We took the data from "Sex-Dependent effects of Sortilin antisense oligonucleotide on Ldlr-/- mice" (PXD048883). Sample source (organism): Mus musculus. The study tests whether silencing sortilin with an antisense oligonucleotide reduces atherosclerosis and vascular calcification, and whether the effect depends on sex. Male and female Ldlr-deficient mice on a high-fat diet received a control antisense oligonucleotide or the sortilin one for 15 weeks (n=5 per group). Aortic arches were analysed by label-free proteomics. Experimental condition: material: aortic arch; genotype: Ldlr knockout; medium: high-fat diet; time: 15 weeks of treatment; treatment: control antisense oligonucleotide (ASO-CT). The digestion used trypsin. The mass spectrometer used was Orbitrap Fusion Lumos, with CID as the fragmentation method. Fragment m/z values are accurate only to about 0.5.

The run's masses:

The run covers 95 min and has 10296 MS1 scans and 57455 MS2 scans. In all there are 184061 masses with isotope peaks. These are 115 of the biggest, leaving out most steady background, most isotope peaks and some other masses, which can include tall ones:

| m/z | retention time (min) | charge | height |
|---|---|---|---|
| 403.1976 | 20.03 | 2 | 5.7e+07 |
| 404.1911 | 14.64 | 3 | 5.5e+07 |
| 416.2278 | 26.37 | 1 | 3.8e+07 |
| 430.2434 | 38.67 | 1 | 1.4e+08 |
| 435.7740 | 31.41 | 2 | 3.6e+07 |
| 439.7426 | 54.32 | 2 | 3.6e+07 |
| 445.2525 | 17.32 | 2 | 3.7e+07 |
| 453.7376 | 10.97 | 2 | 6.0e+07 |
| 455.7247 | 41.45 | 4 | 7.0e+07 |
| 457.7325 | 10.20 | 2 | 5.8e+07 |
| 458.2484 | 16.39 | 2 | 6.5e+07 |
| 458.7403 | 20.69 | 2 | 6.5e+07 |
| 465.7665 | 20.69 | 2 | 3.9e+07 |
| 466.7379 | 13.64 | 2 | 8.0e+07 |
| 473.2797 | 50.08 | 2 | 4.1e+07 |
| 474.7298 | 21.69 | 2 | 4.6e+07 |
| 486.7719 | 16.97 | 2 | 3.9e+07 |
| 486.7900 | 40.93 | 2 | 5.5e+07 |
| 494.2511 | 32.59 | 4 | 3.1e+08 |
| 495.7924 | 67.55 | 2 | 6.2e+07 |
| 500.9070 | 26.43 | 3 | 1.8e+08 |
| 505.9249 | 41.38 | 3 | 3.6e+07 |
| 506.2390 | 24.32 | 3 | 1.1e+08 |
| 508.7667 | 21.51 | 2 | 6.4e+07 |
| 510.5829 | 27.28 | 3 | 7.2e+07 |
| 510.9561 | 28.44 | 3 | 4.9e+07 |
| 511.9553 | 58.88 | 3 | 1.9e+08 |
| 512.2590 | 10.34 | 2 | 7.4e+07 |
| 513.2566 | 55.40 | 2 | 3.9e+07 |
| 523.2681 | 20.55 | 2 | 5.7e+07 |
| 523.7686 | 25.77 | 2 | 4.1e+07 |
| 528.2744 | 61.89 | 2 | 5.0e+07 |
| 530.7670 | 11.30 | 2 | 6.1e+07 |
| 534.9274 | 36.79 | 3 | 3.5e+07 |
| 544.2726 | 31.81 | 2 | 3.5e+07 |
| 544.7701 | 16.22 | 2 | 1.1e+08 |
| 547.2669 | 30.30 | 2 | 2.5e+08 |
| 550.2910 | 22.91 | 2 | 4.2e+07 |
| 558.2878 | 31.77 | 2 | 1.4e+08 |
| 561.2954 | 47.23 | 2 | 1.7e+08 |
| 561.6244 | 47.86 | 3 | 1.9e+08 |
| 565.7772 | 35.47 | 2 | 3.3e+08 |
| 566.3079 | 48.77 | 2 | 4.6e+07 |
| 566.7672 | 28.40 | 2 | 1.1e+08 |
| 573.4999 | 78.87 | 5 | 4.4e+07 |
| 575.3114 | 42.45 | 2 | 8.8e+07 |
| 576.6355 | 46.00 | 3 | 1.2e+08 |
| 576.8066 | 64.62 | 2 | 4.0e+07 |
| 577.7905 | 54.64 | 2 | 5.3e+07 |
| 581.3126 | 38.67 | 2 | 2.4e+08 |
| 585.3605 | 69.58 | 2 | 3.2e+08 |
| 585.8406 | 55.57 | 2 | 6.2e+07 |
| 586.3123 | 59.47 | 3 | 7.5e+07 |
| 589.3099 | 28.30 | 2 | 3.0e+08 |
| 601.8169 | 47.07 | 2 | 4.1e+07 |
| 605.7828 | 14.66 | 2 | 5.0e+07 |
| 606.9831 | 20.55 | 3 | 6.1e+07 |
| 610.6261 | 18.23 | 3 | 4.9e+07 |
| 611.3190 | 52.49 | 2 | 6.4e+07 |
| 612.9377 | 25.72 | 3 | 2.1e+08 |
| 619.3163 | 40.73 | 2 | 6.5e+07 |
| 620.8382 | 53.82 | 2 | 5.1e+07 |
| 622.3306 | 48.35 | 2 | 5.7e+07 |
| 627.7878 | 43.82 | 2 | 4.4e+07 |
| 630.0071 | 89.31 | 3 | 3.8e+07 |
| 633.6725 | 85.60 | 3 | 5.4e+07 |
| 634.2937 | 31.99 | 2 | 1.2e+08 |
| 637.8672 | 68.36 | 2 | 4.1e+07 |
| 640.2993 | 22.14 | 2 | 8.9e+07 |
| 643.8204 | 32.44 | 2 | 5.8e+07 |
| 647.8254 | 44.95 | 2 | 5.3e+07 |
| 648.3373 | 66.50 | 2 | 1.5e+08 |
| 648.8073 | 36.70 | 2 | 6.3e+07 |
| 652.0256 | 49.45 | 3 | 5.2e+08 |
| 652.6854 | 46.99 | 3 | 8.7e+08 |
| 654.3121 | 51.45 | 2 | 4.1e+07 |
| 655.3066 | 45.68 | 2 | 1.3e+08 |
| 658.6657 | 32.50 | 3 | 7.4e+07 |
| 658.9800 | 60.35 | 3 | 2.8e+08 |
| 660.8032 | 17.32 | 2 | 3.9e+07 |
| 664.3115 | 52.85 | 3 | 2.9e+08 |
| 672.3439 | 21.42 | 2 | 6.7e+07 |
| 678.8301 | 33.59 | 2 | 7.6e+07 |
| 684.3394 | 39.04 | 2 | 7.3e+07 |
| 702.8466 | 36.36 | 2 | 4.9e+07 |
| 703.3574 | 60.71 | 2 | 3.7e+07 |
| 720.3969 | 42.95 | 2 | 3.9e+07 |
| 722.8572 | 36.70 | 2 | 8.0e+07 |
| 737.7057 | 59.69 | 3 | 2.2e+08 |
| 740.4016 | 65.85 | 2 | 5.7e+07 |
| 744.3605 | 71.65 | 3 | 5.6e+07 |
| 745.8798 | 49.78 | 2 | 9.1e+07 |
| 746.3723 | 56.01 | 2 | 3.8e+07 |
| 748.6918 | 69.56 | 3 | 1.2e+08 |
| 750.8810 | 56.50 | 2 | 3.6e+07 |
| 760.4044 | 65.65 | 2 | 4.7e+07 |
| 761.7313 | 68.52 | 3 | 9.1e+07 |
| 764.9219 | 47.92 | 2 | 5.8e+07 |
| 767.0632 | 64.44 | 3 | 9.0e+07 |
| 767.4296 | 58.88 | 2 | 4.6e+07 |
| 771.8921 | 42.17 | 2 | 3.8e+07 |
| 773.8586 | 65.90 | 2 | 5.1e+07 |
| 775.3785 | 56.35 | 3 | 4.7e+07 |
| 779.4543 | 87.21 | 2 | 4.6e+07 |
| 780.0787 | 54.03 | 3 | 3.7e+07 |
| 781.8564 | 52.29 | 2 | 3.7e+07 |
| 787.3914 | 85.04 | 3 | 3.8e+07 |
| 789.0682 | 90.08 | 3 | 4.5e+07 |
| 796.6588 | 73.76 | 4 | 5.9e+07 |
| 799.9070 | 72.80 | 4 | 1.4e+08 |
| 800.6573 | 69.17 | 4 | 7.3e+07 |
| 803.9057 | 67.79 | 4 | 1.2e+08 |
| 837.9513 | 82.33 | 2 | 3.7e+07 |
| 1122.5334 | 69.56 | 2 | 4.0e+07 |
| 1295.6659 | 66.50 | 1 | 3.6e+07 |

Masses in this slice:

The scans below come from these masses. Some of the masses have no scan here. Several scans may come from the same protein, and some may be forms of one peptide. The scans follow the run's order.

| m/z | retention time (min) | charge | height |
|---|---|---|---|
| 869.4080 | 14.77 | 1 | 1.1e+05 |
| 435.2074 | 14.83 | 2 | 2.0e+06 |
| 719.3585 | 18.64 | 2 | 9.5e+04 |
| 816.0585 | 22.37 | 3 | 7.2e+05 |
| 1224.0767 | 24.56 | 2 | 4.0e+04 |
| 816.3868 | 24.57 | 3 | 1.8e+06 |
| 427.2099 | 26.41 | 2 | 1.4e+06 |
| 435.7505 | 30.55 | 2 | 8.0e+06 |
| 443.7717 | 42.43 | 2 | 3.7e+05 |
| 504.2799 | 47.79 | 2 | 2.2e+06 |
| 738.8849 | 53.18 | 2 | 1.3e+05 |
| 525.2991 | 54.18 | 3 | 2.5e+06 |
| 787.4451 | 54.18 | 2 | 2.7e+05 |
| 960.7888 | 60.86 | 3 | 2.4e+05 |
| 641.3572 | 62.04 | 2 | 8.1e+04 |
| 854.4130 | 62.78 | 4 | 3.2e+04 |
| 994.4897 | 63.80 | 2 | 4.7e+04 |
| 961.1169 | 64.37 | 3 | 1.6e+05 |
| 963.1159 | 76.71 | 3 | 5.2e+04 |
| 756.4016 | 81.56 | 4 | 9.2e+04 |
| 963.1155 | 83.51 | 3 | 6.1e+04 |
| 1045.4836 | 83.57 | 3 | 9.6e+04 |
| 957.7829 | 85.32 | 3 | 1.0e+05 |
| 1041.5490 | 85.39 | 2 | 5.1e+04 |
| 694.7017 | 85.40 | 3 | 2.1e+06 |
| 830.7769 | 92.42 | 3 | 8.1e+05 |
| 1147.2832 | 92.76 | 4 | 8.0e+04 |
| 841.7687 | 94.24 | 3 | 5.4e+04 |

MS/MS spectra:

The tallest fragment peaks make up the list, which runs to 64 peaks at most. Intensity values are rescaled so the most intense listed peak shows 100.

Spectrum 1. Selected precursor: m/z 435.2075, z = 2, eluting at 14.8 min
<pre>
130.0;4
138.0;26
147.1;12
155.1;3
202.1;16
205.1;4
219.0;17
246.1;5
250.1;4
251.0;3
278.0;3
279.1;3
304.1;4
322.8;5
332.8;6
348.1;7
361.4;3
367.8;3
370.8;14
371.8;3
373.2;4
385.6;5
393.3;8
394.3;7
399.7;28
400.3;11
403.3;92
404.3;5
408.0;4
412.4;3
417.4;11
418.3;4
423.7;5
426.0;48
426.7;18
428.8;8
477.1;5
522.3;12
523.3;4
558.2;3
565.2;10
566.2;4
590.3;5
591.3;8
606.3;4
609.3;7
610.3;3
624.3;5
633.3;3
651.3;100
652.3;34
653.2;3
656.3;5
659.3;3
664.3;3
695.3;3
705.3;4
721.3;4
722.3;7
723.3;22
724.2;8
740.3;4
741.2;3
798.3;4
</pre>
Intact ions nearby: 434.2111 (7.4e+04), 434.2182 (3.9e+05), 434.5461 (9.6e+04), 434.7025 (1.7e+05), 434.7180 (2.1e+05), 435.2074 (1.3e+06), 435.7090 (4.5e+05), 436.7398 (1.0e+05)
Peptide: AM[Oxidation]EEFVK
Assignment confidence: very high
From: LIM and cysteine-rich domains protein 1 (Lmcd1, Q8VEE1)
Labelled peaks: 130.0 y1-NH3 | 147.1 y1 | 202.1 b2-NH3 | 219.0 b2 | 246.1 y2 | 348.1 b3 | 393.3 y3 | 399.7 y6^2+ | 426.0 p-H2O^2+ | 477.1 b4 | 522.3 y4 | 523.3 y4 iso1 | 606.3 b5-H2O | 624.3 b5 | 633.3 y5-H2O | 651.3 y5 | 652.3 y5 iso1 | 695.3 a6 | 705.3 b6-H2O | 723.3 b6 | 724.2 b6 iso1 | 798.3 y6

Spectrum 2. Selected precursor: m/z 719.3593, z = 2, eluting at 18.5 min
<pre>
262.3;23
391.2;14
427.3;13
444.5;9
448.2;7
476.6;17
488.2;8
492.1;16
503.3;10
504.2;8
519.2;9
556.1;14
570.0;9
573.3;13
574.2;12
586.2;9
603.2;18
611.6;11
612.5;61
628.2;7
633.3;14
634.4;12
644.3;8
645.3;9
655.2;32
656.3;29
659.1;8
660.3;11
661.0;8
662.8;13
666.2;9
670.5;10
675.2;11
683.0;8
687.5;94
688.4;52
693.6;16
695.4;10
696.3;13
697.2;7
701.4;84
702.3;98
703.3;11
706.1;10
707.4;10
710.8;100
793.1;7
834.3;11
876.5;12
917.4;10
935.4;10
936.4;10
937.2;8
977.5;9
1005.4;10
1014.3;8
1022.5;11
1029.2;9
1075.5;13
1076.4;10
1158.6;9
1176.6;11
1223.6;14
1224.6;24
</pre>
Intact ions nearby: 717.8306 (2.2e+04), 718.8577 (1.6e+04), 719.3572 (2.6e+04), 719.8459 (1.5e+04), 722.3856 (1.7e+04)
Peptide: LSMQLQMSKEDK
Assignment confidence: low
From: Sentrin-specific protease 6 (Senp6, Q6P7W0), if the peptide is right
Labelled peaks: 262.3 y2 | 391.2 y3 | 519.2 y4 | 573.3 b5 | 701.4 b6 | 710.8 p-H2O^2+ | 1158.6 b10-H2O | 1176.6 b10

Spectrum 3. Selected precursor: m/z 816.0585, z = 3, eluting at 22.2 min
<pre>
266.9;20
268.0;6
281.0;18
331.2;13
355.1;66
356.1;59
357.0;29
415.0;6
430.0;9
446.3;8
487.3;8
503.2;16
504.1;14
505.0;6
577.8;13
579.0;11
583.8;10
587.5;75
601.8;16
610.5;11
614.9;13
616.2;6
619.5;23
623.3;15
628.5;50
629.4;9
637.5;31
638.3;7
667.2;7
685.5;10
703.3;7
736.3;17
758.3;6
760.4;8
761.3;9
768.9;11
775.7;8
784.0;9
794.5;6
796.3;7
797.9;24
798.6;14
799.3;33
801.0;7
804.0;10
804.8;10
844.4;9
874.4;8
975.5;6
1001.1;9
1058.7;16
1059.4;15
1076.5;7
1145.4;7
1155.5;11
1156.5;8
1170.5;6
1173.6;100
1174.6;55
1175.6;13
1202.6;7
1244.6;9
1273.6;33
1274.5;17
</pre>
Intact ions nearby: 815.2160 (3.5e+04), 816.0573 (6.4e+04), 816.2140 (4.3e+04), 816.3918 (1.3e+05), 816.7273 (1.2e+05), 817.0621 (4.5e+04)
Peptide: TQEKPEGTETTAPTTNGSLGDPSK
Assignment confidence: very high
From: LIM and cysteine-rich domains protein 1 (Lmcd1, Q8VEE1)
Labelled peaks: 331.2 y3 | 446.3 y4 | 487.3 b4 | 503.2 y5 | 587.5 y12^2+ | 601.8 b11^2+ | 616.2 y6 | 628.5 b12-H2O^2+ | 637.5 b12^2+ | 703.3 y7 | 736.3 b14^2+ | 760.4 y8 | 844.4 b16^2+ | 874.4 y9 | 975.5 y10 | 1001.1 b20^2+ | 1058.7 b21^2+ | 1059.4 y11-NH3 | 1076.5 y11 | 1173.6 y12 | 1174.6 y12 iso1 | 1202.6 b11 | 1244.6 y13 | 1273.6 b12 | 1274.5 b12 iso1

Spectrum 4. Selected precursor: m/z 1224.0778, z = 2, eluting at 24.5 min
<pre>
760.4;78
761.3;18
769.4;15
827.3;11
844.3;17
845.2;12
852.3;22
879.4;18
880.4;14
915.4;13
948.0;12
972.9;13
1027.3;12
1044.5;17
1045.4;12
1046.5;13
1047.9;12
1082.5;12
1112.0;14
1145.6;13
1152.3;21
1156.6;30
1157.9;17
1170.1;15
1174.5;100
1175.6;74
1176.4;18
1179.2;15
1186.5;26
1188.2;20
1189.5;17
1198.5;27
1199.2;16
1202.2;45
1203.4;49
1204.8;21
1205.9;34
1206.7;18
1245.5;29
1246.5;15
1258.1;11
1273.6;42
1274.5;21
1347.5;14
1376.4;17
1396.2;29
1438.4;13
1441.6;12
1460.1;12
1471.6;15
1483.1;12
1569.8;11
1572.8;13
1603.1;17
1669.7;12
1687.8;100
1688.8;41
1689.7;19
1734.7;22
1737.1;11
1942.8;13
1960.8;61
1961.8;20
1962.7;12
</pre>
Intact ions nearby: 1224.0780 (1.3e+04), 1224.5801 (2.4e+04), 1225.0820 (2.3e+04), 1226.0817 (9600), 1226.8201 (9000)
Against scan 3, this peptide measures about 0.99 Da heavier. Recurring here: that scan's b11, b12 and y8.
Peptide: TQEKPEGTETTAPTTN[Deamidated]GSLGDPSK
Assignment confidence: high
From: LIM and cysteine-rich domains protein 1 (Lmcd1, Q8VEE1)
Labelled peaks: 760.4 y8 | 761.3 y8 iso1 | 1174.5 y12 | 1175.6 y12 iso1 | 1202.2 b11 | 1245.5 y13 | 1246.5 y13 iso1 | 1273.6 b12 | 1274.5 b12 iso1 | 1471.6 b14 | 1572.8 b15 | 1669.7 b16-H2O | 1687.8 b16 | 1688.8 b16 iso1 | 1734.7 y18 | 1942.8 y20-H2O | 1960.8 y20 | 1961.8 y20 iso1

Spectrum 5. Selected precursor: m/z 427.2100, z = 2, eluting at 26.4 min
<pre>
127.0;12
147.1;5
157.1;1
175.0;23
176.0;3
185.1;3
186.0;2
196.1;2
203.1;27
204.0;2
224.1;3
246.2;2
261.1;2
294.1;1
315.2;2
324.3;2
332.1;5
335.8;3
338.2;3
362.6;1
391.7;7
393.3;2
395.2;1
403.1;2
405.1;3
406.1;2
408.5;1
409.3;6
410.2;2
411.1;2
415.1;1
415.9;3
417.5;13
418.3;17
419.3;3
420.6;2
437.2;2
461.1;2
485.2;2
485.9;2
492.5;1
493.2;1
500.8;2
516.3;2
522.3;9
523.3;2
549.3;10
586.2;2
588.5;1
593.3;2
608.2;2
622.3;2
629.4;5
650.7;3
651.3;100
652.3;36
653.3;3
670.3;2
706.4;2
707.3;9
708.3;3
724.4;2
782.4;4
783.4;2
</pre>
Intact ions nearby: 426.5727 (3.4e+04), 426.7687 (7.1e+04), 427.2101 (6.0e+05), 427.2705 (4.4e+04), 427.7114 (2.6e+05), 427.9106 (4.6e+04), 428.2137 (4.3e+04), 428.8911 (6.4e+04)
Compared with scan 1, this peptide measures about 16.00 Da lighter. Shared peaks include scan 1's y1, y2, y3, y4 and y5. Shifted by that mass, divided by the ion's charge: scan 1's b2 to 203.1, b3 to 332.1, b6 to 707.3, y6 to 782.4, y6^2+ to 391.7.
Peptide: AMEEFVK
Assignment confidence: very high
From: LIM and cysteine-rich domains protein 1 (Lmcd1, Q8VEE1)
Labelled peaks: 147.1 y1 | 175.0 a2 | 185.1 b2-H2O | 203.1 b2 | 246.2 y2 | 332.1 b3 | 391.7 y6^2+ | 393.3 y3 | 418.3 p-H2O^2+ | 522.3 y4 | 523.3 y4 iso1 | 651.3 y5 | 652.3 y5 iso1 | 707.3 b6 | 708.3 b6 iso1 | 782.4 y6 | 783.4 y6 iso1

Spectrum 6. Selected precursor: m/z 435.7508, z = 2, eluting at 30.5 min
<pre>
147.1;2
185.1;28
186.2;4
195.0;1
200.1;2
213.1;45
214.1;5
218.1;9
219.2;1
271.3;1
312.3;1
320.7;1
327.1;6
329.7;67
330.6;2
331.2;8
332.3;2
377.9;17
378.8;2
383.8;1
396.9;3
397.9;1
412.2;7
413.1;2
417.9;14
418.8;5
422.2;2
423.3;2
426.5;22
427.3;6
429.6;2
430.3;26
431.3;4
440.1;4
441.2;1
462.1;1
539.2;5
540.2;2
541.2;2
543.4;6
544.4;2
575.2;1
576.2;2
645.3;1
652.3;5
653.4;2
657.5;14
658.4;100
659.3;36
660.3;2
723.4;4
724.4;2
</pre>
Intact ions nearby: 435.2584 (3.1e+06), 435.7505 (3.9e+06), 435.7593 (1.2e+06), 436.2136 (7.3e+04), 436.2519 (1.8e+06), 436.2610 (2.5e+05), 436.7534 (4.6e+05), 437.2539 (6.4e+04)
Peptide: [Gln->pyro-Glu]-QVLESLAK
Assignment confidence: moderate
Competing matches: PLLEEAAK (very low)
More than one peptide fits the precursor and some of the fragments.
From: GNAS complex locus (Gnas, A0A571BDL4), if the peptide is right
Labelled peaks for the leading candidate: 200.1 y2-H2O | 218.1 y2 | 331.2 y3 | 426.5 p-H2O^2+

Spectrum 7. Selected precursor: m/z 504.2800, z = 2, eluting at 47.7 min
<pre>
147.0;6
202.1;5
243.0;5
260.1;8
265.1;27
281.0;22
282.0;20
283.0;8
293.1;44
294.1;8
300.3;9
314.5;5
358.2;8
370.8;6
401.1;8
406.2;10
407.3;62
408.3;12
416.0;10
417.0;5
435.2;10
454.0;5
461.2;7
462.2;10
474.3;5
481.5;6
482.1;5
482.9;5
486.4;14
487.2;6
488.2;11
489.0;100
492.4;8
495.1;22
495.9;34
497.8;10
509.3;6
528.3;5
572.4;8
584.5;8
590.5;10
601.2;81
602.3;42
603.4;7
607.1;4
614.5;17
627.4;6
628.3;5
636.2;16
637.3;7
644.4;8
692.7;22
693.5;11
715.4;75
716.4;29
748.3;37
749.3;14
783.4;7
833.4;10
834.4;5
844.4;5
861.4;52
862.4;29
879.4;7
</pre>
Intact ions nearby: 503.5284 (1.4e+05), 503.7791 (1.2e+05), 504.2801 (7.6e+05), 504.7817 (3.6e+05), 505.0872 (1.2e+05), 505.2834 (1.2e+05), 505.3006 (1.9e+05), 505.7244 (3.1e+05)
Peptide: SGGSAGALFLK
Assignment confidence: moderate
Competing matches: YEINSLIR (very low)
More than one peptide fits the precursor and some of the fragments.
From: Sentrin-specific protease 6 (Senp6, Q6P7W0), if the peptide is right
Labelled peaks for the leading candidate: 147.0 y1 | 202.1 b3 | 260.1 y2 | 407.3 y3 | 408.3 y3 iso1 | 488.2 b7 | 601.2 b8 | 602.3 b8 iso1 | 748.3 b9 | 749.3 b9 iso1 | 861.4 b10 | 862.4 b10 iso1

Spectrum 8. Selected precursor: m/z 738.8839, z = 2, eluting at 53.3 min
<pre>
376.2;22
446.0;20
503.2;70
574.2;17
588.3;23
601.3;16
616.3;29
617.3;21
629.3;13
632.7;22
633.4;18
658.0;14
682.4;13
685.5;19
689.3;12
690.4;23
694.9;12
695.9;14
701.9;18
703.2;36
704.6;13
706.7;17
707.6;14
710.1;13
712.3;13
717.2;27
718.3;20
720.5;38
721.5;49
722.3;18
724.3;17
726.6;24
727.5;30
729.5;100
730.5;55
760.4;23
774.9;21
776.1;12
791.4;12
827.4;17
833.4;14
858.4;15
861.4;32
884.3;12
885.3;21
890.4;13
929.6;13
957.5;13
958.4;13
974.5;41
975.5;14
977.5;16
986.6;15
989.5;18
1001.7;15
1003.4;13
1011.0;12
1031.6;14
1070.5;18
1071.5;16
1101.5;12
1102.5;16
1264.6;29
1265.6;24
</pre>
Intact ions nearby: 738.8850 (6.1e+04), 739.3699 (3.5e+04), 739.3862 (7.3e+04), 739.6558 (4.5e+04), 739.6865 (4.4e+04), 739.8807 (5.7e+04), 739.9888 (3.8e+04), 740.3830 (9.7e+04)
Peptide: [Acetyl]-MGTRQTKGSLAER
Assignment confidence: high
From: Leucine-rich repeat-containing protein 75A (Lrrc75a, Q7TSF4)
Labelled peaks: 616.3 b5 | 717.2 b6 | 729.5 p-H2O^2+ | 760.4 y7 | 827.4 b7-H2O | 861.4 y8 | 884.3 b8-H2O | 885.3 b8-NH3 | 989.5 y9 or b9 | 1102.5 b10

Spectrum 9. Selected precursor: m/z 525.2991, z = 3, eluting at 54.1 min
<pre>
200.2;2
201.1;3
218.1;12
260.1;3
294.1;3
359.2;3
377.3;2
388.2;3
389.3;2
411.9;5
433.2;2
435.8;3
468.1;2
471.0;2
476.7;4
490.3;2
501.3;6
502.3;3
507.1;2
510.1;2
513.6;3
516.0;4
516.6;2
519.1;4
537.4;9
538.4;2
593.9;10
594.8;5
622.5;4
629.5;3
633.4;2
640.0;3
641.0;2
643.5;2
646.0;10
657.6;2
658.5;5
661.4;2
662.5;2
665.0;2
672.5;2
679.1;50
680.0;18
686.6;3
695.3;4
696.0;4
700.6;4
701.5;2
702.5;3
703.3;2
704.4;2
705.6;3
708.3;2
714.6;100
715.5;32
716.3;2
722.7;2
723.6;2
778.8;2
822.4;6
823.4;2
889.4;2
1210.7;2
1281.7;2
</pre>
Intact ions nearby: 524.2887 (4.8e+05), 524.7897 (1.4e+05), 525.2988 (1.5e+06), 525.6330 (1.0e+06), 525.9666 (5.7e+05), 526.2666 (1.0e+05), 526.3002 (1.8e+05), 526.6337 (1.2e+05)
Peptide: EVSSLQQTVTLLQK
Assignment confidence: high
From: Progesterone immunomodulatory binding factor 1 (Pibf1, E9Q6K3)
Labelled peaks: 201.1 a2 | 388.2 y3 | 501.3 y4 | 537.4 b10^2+ | 593.9 b11^2+ | 714.6 b13^2+

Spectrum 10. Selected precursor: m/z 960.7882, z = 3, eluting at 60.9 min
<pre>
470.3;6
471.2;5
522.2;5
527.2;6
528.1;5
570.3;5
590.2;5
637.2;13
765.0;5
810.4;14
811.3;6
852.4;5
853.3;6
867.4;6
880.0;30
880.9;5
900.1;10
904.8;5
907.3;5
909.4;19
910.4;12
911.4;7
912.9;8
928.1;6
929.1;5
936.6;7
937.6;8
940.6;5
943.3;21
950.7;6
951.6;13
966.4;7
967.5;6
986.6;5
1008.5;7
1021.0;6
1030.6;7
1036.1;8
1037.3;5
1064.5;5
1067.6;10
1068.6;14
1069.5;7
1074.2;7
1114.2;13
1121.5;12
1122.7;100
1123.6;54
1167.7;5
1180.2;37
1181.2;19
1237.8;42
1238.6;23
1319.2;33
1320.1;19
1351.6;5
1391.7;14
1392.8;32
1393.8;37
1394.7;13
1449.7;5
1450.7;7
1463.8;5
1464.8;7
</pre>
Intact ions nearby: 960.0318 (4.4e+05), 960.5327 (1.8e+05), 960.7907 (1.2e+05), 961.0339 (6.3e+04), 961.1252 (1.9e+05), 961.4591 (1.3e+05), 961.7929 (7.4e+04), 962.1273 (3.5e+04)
Peptide: SGVYDDPSC[Carbamidomethyl]TGNVNHGVLVVGYGTLDGK
Assignment confidence: very high
From: Cathepsin S (Ctss, O70370)
Labelled peaks: 522.2 b5 | 590.2 y6 | 637.2 b6 | 765.0 y15^2+ | 810.4 y8 | 811.3 y8 iso1 | 880.0 y25^3+ or b17^2+ | 900.1 y18^2+ | 909.4 y9 | 910.4 y9 iso1 | 950.7 y19^2+ | 986.6 b19^2+ | 1008.5 y10 | 1030.6 y20^2+ | 1036.1 b20^2+ | 1074.2 y21^2+ | 1121.5 y11 | 1122.7 y22^2+ | 1180.2 y23^2+ | 1237.8 y24^2+ | 1319.2 y25^2+

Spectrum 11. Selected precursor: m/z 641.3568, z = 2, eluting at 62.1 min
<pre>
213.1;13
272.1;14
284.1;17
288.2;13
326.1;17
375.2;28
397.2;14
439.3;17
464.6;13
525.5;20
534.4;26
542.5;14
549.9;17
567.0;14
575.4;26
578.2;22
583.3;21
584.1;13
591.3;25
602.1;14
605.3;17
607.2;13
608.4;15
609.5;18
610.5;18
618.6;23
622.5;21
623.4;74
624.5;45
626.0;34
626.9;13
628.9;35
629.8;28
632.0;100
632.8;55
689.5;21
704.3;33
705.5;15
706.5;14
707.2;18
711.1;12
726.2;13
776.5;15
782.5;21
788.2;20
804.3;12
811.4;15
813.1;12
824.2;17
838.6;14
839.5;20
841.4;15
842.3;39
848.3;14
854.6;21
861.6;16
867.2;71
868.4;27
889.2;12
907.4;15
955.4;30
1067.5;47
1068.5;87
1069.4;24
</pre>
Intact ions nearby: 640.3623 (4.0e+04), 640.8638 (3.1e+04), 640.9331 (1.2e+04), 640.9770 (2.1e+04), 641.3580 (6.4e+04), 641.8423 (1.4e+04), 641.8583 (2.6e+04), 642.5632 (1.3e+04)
Peptide: LTSLYESLSLR
Assignment confidence: very high
From: Serine/threonine-protein kinase MRCK alpha (Cdc42bpa, Q3UU96)
Labelled peaks: 284.1 b3-H2O | 288.2 y2 or y5^2+ | 375.2 y3 | 397.2 b4-H2O | 534.4 y9^2+ | 575.4 y5 | 578.2 b5 | 632.0 p-H2O^2+ | 704.3 y6 | 705.5 y6 iso1 | 707.2 b6 | 867.2 y7 | 868.4 y7 iso1 | 907.4 b8 | 1067.5 y9

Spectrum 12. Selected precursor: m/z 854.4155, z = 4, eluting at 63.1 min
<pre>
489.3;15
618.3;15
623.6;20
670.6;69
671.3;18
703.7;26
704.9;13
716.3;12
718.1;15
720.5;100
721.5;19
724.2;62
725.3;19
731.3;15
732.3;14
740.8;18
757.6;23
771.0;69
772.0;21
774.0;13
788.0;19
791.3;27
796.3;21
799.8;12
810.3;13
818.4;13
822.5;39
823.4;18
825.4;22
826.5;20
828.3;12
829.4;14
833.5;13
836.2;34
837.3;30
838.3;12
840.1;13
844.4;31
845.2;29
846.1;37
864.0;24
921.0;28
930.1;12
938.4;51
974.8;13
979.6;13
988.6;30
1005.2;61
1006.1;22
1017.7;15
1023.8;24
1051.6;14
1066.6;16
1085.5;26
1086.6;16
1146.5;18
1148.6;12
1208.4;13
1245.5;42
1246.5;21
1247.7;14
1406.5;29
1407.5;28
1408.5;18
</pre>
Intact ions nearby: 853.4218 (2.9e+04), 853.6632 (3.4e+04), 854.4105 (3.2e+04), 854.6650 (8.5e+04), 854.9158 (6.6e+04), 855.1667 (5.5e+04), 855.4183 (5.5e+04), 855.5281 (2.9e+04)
Peptide: AFQFVETHGEVC[Carbamidomethyl]PAN[Deamidated]WTPESPTIKPSPTASK
Assignment confidence: very low
Competing matches: AFQ[Deamidated]FVETHGEVC[Carbamidomethyl]PANWTPESPTIKPSPTASK (very low)
The fragments leave the site open.
From: Thioredoxin-dependent peroxide reductase, mitochondrial (Prdx3, P20108), if the peptide is right
Labelled peaks for the leading candidate: 623.6 b11^2+ | 720.5 y14^2+ | 724.2 y20^3+ | 771.0 y15^2+ | 864.0 y16^2+ | 938.4 b16^2+ | 974.8 y27^3+ | 979.6 b17-H2O^2+ | 988.6 b17^2+ | 1017.7 b9 or y28-H2O^3+ | 1023.8 y28^3+ | 1085.5 y20^2+ | 1146.5 b10 | 1245.5 b11 | 1246.5 b11 iso1

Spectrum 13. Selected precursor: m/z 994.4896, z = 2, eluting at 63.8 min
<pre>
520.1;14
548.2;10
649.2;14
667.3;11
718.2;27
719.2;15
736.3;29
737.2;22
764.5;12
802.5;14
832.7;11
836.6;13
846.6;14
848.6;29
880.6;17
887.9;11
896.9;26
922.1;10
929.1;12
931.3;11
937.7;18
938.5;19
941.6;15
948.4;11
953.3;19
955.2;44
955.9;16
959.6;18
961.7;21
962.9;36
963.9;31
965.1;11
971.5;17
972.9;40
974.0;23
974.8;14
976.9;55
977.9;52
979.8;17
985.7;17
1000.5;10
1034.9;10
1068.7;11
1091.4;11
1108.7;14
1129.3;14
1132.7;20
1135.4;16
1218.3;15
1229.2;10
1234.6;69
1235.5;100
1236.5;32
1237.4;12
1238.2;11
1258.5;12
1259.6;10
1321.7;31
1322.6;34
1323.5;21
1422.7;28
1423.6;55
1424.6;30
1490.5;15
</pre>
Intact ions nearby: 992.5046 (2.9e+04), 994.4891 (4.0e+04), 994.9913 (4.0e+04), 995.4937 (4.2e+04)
Peptide: GPFTYTSPSNTELSLM[Oxidation]VK
Assignment confidence: low
From: Adhesion G protein-coupled receptor E5 (Adgre5, Q9Z0M6), if the peptide is right
Labelled peaks: 548.2 b5-H2O | 649.2 b6-H2O | 667.3 b6 | 736.3 b7-H2O | 938.5 b9 | 985.7 p-H2O^2+ | 1234.6 y11 | 1321.7 y12 | 1422.7 y13

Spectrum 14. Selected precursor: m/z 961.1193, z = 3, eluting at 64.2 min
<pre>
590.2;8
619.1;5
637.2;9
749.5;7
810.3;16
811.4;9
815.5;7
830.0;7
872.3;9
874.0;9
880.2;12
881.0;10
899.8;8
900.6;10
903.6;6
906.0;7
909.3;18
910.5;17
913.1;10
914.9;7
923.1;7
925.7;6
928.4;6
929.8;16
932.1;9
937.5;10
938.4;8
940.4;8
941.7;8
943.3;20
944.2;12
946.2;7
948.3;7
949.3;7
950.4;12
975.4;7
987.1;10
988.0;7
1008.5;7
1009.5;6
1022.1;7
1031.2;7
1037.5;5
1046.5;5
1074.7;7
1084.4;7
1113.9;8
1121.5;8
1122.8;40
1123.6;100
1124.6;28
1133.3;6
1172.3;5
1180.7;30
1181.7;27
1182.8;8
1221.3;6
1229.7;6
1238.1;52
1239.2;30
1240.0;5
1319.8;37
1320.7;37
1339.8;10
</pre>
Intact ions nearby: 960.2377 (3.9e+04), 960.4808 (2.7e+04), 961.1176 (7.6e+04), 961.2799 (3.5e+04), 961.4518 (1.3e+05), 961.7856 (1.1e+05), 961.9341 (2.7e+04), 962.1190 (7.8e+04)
Peptide: SGVYDDPSC[Carbamidomethyl]TGNVN[Deamidated]HGVLVVGYGTLDGK
Assignment confidence: low
Competing matches: SGVYDDPSC[Carbamidomethyl]TGN[Deamidated]VNHGVLVVGYGTLDGK (low)
The fragments leave the site open.
From: Cathepsin S (Ctss, O70370)
Labelled peaks for the leading candidate: 590.2 y6 | 619.1 b6-H2O | 637.2 b6 | 810.3 y8 | 811.4 y8 iso1 | 900.6 y18^2+ | 909.3 y9 | 932.1 y27^3+ | 937.5 b18^2+ | 987.1 b19^2+ | 1008.5 y10 | 1009.5 y10 iso1 | 1031.2 y20^2+ | 1074.7 y21^2+ | 1121.5 y11 or b11-H2O | 1122.8 y22^2+ | 1180.7 y23^2+ | 1238.1 y24^2+ | 1319.8 y25^2+ | 1339.8 b26^2+

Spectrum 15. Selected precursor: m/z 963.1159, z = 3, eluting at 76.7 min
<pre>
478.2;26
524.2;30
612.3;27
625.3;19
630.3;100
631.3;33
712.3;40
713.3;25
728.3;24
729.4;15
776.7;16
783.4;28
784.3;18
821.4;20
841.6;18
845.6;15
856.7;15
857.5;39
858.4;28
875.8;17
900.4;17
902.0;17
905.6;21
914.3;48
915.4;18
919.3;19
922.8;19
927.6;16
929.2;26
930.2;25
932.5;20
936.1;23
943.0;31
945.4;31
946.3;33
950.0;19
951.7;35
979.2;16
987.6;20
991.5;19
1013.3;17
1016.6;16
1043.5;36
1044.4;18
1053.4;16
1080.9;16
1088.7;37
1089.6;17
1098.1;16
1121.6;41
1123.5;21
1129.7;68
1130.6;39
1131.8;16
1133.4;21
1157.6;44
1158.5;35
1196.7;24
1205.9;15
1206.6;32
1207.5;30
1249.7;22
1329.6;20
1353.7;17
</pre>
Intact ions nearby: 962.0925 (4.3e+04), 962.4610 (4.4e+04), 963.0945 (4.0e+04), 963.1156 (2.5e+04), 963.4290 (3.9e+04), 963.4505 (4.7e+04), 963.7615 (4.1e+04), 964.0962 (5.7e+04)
Peptide: MGPSSAVPGDSM[Oxidation]QLAITAGNEEGFFTTR
Assignment confidence: moderate
Competing matches: M[Oxidation]GPSSAVPGDSMQLAITAGNEEGFFTTR (very low)
The fragments leave the site open.
From: Isoform C of Fibulin-1 (Fbln1, Q08879-2)
Labelled peaks for the leading candidate: 524.2 y4 | 612.3 b7-H2O | 630.3 b7 | 631.3 b7 iso1 | 728.3 y6 | 821.4 b17-H2O^2+ | 857.5 y7 | 858.4 y7 iso1 | 951.7 y17^2+ or b20^2+ | 1080.9 y20^2+ or b22^2+ | 1129.7 y21^2+ | 1133.4 b12 | 1157.6 y10 | 1158.5 y10 iso1 | 1329.6 y12

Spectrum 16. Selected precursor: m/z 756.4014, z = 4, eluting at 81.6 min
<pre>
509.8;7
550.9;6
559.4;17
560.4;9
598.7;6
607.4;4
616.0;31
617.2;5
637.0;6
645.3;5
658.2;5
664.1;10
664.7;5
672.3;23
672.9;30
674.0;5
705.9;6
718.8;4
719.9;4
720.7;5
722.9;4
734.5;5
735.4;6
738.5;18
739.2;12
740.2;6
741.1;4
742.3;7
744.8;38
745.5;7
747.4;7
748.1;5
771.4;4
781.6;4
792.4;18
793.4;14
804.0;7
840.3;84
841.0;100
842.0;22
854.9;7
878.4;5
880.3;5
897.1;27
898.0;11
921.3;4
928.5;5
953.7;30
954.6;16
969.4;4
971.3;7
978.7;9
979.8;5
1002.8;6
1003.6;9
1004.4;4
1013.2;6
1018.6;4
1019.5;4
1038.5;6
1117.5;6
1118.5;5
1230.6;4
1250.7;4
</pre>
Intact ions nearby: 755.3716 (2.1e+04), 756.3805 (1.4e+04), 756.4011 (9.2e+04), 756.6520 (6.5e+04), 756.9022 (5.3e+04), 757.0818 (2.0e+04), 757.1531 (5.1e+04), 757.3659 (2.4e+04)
Peptide: HIADLAGNPEVILPVPAFNVIN[Deamidated]GGSHAGNK
Assignment confidence: low
Competing matches: HIADLAGNPEVILPVPAFN[Deamidated]VINGGSHAGNK (very low); HIADLAGNPEVILPVPAFNVINGGSHAGN[Deamidated]K (very low)
The fragments leave the site open.
From: Alpha-enolase (Eno1, P17182), if the peptide is right
Labelled peaks for the leading candidate: 559.4 b11^2+ | 616.0 b12^2+ | 672.3 b13^2+ | 742.3 y15^2+ | 744.8 y22^3+ | 792.4 b8 | 840.3 y17^2+ | 897.1 y18^2+ | 953.7 y19^2+ | 1018.6 b10 | 1117.5 b11 | 1118.5 b11 iso1 | 1230.6 b12

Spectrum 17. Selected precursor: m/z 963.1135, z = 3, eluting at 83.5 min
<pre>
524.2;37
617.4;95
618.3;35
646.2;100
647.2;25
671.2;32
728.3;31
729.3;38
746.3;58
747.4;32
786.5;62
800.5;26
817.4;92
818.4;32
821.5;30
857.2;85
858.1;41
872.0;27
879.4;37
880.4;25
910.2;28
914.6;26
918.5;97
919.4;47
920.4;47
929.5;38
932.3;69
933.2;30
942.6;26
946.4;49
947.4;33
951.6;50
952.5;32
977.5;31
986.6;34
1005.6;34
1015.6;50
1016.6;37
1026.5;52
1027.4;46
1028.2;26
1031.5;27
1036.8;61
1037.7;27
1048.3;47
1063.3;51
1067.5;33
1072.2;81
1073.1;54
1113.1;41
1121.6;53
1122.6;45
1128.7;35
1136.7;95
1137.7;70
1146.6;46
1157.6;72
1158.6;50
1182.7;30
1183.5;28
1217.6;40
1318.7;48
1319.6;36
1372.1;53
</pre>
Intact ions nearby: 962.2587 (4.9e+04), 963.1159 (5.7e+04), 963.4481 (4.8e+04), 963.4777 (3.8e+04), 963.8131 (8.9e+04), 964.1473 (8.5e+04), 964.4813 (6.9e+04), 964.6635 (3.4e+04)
Peptide: M[Oxidation]GPSSAVPGDSMQLAITAGNEEGFFTTR
Assignment confidence: high
From: Isoform C of Fibulin-1 (Fbln1, Q08879-2)
Labelled peaks: 524.2 y4 | 646.2 b7 | 647.2 b7 iso1 | 671.2 y5 | 728.3 y6 | 800.5 b9 | 821.5 b17-H2O^2+ | 942.6 b20-H2O^2+ | 951.6 b20^2+ | 986.6 y8 | 1121.6 y21^2+ | 1157.6 y10 | 1158.6 y10 iso1 | 1182.7 b24^2+

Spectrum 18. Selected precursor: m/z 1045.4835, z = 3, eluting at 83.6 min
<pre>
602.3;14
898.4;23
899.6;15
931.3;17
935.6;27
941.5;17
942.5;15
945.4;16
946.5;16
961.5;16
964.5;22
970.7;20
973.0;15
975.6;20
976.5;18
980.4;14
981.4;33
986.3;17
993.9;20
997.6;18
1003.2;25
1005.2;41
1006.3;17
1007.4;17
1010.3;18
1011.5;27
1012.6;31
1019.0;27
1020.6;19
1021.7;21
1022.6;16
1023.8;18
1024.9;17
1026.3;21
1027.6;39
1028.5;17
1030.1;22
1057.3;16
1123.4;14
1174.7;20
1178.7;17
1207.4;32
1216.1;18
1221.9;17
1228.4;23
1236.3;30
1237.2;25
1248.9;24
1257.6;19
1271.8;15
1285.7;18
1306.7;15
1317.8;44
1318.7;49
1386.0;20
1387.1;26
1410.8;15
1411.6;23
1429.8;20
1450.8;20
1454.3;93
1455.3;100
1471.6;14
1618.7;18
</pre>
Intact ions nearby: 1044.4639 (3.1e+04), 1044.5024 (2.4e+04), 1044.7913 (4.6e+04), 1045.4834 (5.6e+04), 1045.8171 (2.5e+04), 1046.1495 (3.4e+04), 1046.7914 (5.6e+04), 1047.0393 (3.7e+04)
Peptide: no reliable match

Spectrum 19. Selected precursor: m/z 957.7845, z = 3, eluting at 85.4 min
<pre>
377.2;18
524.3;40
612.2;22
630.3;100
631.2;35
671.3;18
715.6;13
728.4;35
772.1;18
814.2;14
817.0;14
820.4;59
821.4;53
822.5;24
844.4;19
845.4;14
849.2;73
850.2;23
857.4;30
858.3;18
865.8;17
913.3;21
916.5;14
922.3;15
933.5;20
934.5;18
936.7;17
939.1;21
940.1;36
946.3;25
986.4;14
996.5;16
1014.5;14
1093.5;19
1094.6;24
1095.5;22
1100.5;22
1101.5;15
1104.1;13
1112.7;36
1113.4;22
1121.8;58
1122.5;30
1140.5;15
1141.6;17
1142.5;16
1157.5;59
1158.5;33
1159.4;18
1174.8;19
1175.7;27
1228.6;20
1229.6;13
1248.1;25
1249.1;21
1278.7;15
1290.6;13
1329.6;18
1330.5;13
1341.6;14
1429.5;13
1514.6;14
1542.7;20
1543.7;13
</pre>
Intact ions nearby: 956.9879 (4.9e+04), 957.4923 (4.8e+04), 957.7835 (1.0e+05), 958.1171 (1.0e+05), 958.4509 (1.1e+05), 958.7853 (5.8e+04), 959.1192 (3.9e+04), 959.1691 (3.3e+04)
Relative to scan 17, this peptide measures about 15.99 Da lighter. Recurring here: scan 17's y4, y5, y6, y10 and y21^2+. Moved by the same mass, divided by the ion's charge: scan 17's b7 to 630.3, b24^2+ to 1174.8.
Peptide: MGPSSAVPGDSMQLAITAGNEEGFFTTR
Assignment confidence: high
From: Isoform C of Fibulin-1 (Fbln1, Q08879-2)
Labelled peaks: 377.2 y3 | 524.3 y4 | 612.2 b7-H2O | 630.3 b7 | 631.2 b7 iso1 | 671.3 y5 | 715.6 b15^2+ | 728.4 y6 | 772.1 b16^2+ | 814.2 y15^2+ | 849.2 b18-H2O^2+ | 857.4 y7 | 858.3 y7 iso1 | 986.4 b11 or y8 | 1100.5 y9 | 1101.5 y9 iso1 | 1112.7 y21-H2O^2+ | 1121.8 y21^2+ | 1140.5 y10-NH3 | 1157.5 y10 | 1158.5 y10 iso1 | 1174.8 b24^2+ | 1228.6 y11 | 1229.6 y11 iso1 | 1248.1 b25^2+ | 1329.6 y12 | 1330.5 y12 iso1 | 1429.5 b15 | 1542.7 b16 | 1543.7 b16 iso1

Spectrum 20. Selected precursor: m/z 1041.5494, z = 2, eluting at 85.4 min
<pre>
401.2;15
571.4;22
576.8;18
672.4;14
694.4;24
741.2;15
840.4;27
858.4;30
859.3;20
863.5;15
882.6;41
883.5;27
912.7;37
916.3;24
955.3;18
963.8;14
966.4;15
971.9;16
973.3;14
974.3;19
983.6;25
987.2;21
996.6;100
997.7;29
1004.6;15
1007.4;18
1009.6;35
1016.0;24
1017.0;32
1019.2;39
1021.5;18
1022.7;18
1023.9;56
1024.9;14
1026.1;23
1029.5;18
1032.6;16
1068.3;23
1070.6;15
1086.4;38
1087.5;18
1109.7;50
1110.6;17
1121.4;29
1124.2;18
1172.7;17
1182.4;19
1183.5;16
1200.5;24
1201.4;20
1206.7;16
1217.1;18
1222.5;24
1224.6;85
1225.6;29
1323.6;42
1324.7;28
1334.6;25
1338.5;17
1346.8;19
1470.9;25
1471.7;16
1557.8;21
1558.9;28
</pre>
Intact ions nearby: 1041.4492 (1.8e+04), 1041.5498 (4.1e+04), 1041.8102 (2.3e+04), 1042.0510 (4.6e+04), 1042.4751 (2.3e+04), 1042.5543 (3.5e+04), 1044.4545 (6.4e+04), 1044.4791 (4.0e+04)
Peptide: EEHESFVDINPLTGIILR
Assignment confidence: very high
From: Lysosome membrane protein 2 (Scarb2, O35114)
Labelled peaks: 401.2 y3 | 571.4 y5 | 672.4 y6 | 741.2 b6-H2O | 840.4 b7-H2O | 858.4 b7 | 859.3 b7 iso1 | 882.6 y8 | 883.5 y8 iso1 | 912.7 y16^2+ | 955.3 b8-H2O | 973.3 b8 | 996.6 y9 | 997.7 y9 iso1 | 1032.6 p-H2O^2+ | 1086.4 b9 | 1087.5 b9 iso1 | 1109.7 y10 | 1110.6 y10 iso1 | 1200.5 b10 | 1201.4 b10 iso1 | 1206.7 y11-H2O | 1224.6 y11 | 1225.6 y11 iso1 | 1323.6 y12 | 1324.7 y12 iso1 | 1470.9 y13 | 1471.7 y13 iso1 | 1557.8 y14

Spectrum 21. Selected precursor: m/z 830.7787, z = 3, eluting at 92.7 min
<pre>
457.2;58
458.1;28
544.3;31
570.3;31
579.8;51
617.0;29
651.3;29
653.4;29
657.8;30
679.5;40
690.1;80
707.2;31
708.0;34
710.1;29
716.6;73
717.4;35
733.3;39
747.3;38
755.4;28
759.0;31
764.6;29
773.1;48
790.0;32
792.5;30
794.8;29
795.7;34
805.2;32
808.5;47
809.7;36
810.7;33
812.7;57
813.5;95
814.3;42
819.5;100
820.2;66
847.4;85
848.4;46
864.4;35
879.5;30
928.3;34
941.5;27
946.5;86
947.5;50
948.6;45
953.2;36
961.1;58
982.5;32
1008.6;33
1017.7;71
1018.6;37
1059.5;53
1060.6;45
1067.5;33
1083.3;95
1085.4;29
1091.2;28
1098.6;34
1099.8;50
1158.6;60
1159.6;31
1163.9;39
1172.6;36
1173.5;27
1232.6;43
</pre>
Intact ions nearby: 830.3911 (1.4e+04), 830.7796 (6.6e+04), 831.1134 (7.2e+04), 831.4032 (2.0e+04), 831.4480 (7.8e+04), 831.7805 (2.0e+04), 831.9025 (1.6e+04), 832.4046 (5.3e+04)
Peptide: KLISELDDGTLM[Oxidation]VLVNYIYFK
Assignment confidence: very high
From: Serine (or cysteine) peptidase inhibitor, clade A, member 3K (Serpina3k, A0A0R4J0I1)
Labelled peaks: 457.2 y3 | 570.3 y4 | 653.4 y10^2+ | 710.1 y11^2+ | 716.6 b13^2+ | 733.3 y5 | 773.1 b14^2+ | 847.4 y6 | 848.4 y6 iso1 | 879.5 b16^2+ | 946.5 y7 | 947.5 y7 iso1 | 961.1 b17^2+ | 1017.7 b18^2+ | 1059.5 y8 | 1060.6 y8 iso1 | 1158.6 y9 | 1159.6 y9 iso1 | 1172.6 b20^2+

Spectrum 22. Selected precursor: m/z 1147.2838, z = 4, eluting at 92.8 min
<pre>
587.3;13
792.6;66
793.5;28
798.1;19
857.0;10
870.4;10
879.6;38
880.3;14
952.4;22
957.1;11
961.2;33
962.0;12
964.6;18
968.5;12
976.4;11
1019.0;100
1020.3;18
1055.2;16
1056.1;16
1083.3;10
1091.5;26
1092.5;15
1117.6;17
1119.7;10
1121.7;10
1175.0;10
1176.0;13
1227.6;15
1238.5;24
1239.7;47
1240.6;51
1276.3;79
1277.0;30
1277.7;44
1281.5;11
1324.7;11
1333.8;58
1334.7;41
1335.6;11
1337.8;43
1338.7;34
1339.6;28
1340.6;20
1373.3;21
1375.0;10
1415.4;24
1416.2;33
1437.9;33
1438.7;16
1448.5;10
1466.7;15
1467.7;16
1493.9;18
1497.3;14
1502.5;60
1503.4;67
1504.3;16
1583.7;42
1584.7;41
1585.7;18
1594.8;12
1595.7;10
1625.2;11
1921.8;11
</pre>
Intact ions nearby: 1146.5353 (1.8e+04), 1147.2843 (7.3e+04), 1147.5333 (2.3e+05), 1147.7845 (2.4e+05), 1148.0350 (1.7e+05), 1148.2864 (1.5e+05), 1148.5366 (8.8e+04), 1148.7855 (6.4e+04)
Peptide: ITVEEALAHPYLEQYYDPTDEPVAEEPFTFDM[Oxidation]ELDDLPK
Assignment confidence: very high
From: Mitogen-activated protein kinase 3 (Mapk3, Q63844)
Labelled peaks: 587.3 y5 | 792.6 y13^2+ | 798.1 b14^2+ | 857.0 y14^2+ | 879.6 b15^2+ | 957.1 y16^2+ | 961.2 b16^2+ | 964.6 b9 | 976.4 y8 | 1019.0 b17^2+ | 1055.2 y18^2+ | 1091.5 y9 | 1092.5 y9 iso1 | 1117.6 b19^2+ | 1119.7 y19^2+ | 1175.0 b20^2+ | 1227.6 y21^2+ | 1238.5 y10 | 1239.7 b21^2+ | 1276.3 y22^2+ | 1277.7 y32^3+ | 1324.7 y23-H2O^2+ | 1333.8 y23^2+ | 1337.8 b23^2+ or b12 | 1339.6 y11 | 1340.6 y11 iso1 | 1373.3 b24^2+ | 1415.4 y24^2+ | 1437.9 b25^2+ | 1466.7 b13 | 1467.7 b13 iso1 | 1502.5 b26^2+ | 1583.7 y13 | 1584.7 y13 iso1 | 1594.8 b14 | 1595.7 b14 iso1 | 1625.2 y27^2+

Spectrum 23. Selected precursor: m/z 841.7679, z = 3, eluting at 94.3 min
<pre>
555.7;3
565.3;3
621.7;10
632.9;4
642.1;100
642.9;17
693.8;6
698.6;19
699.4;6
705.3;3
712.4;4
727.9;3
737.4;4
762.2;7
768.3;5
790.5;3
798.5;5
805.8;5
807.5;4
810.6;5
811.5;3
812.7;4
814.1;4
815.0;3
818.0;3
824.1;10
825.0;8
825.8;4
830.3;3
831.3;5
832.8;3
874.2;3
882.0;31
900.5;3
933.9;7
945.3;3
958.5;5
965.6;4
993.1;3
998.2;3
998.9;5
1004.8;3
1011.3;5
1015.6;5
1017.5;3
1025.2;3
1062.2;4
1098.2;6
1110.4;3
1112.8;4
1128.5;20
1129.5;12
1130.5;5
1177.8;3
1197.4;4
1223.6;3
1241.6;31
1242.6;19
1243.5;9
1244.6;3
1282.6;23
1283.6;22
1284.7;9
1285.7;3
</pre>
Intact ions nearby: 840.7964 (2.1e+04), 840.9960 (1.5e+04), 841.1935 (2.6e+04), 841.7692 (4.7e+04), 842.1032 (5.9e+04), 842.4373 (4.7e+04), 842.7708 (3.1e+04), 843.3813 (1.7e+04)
Peptide: GIETGAEDLEILPN[Deamidated]GLTFFSTGLK
Assignment confidence: moderate
From: Serum paraoxonase/arylesterase 1 (Pon1, P52430), if the peptide is right
Labelled peaks: 621.7 b12^2+ | 642.1 y12^2+ | 698.6 y13^2+ | 900.5 y8 | 1015.6 b10 | 1062.2 y20^2+ | 1128.5 b11 | 1129.5 b11 iso1 | 1241.6 b12 | 1242.6 b12 iso1 | 1282.6 y12 | 1283.6 y12 iso1

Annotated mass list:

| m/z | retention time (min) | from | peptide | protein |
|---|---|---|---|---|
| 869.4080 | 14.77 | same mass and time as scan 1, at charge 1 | AM[Oxidation]EEFVK | Lmcd1 |
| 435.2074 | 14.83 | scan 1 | AM[Oxidation]EEFVK | Lmcd1 |
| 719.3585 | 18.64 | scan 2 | LSMQLQMSKEDK (uncertain) | Senp6, if the peptide is right |
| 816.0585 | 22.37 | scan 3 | TQEKPEGTETTAPTTNGSLGDPSK | Lmcd1 |
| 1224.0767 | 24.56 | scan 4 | TQEKPEGTETTAPTTN[Deamidated]GSLGDPSK | Lmcd1 |
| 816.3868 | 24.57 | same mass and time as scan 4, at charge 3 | TQEKPEGTETTAPTTN[Deamidated]GSLGDPSK | Lmcd1 |
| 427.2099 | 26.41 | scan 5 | AMEEFVK | Lmcd1 |
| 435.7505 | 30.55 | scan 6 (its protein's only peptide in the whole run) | [Gln->pyro-Glu]-QVLESLAK (uncertain) | Gnas, if the peptide is right (rests on one peptide) |
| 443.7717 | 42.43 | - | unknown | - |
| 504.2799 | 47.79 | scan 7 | SGGSAGALFLK (uncertain) | Senp6, if the peptide is right |
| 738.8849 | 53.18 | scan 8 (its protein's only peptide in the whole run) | [Acetyl]-MGTRQTKGSLAER | Lrrc75a (rests on one peptide) |
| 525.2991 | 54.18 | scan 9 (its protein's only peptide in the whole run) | EVSSLQQTVTLLQK | Pibf1 (rests on one peptide) |
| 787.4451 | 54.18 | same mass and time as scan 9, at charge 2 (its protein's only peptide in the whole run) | EVSSLQQTVTLLQK | Pibf1 (rests on one peptide) |
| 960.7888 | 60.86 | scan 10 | SGVYDDPSC[Carbamidomethyl]TGNVNHGVLVVGYGTLDGK | Ctss |
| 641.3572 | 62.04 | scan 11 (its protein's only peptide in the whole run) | LTSLYESLSLR | Cdc42bpa (rests on one peptide) |
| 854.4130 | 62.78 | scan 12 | AFQFVETHGEVC[Carbamidomethyl]PAN[Deamidated]WTPESPTIKPSPTASK (only a guess) | Prdx3, if the peptide is right |
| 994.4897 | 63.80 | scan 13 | GPFTYTSPSNTELSLM[Oxidation]VK (uncertain) | Adgre5, if the peptide is right |
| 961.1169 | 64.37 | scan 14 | SGVYDDPSC[Carbamidomethyl]TGNVN[Deamidated]HGVLVVGYGTLDGK (site uncertain) | Ctss |
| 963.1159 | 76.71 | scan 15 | MGPSSAVPGDSM[Oxidation]QLAITAGNEEGFFTTR (site uncertain) | Fbln1 |
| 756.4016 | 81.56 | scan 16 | HIADLAGNPEVILPVPAFNVIN[Deamidated]GGSHAGNK (only a guess) | Eno1, if the peptide is right |
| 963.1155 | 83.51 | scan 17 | M[Oxidation]GPSSAVPGDSMQLAITAGNEEGFFTTR | Fbln1 |
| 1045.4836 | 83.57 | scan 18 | unknown | - |
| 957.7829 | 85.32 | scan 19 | MGPSSAVPGDSMQLAITAGNEEGFFTTR | Fbln1 |
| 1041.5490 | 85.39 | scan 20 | EEHESFVDINPLTGIILR | Scarb2 |
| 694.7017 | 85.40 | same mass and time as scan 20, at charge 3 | EEHESFVDINPLTGIILR | Scarb2 |
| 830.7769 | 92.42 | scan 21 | KLISELDDGTLM[Oxidation]VLVNYIYFK | Serpina3k |
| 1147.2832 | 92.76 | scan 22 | ITVEEALAHPYLEQYYDPTDEPVAEEPFTFDM[Oxidation]ELDDLPK | Mapk3 |
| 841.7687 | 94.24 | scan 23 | GIETGAEDLEILPN[Deamidated]GLTFFSTGLK (uncertain) | Pon1, if the peptide is right |

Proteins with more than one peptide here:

- Scans 1, 3, 4 and 5: 2 peptides of LIM and cysteine-rich domains protein 1 (Lmcd1, Q8VEE1). These scans cover residues 181-187 and 214-237 of its 365 residues.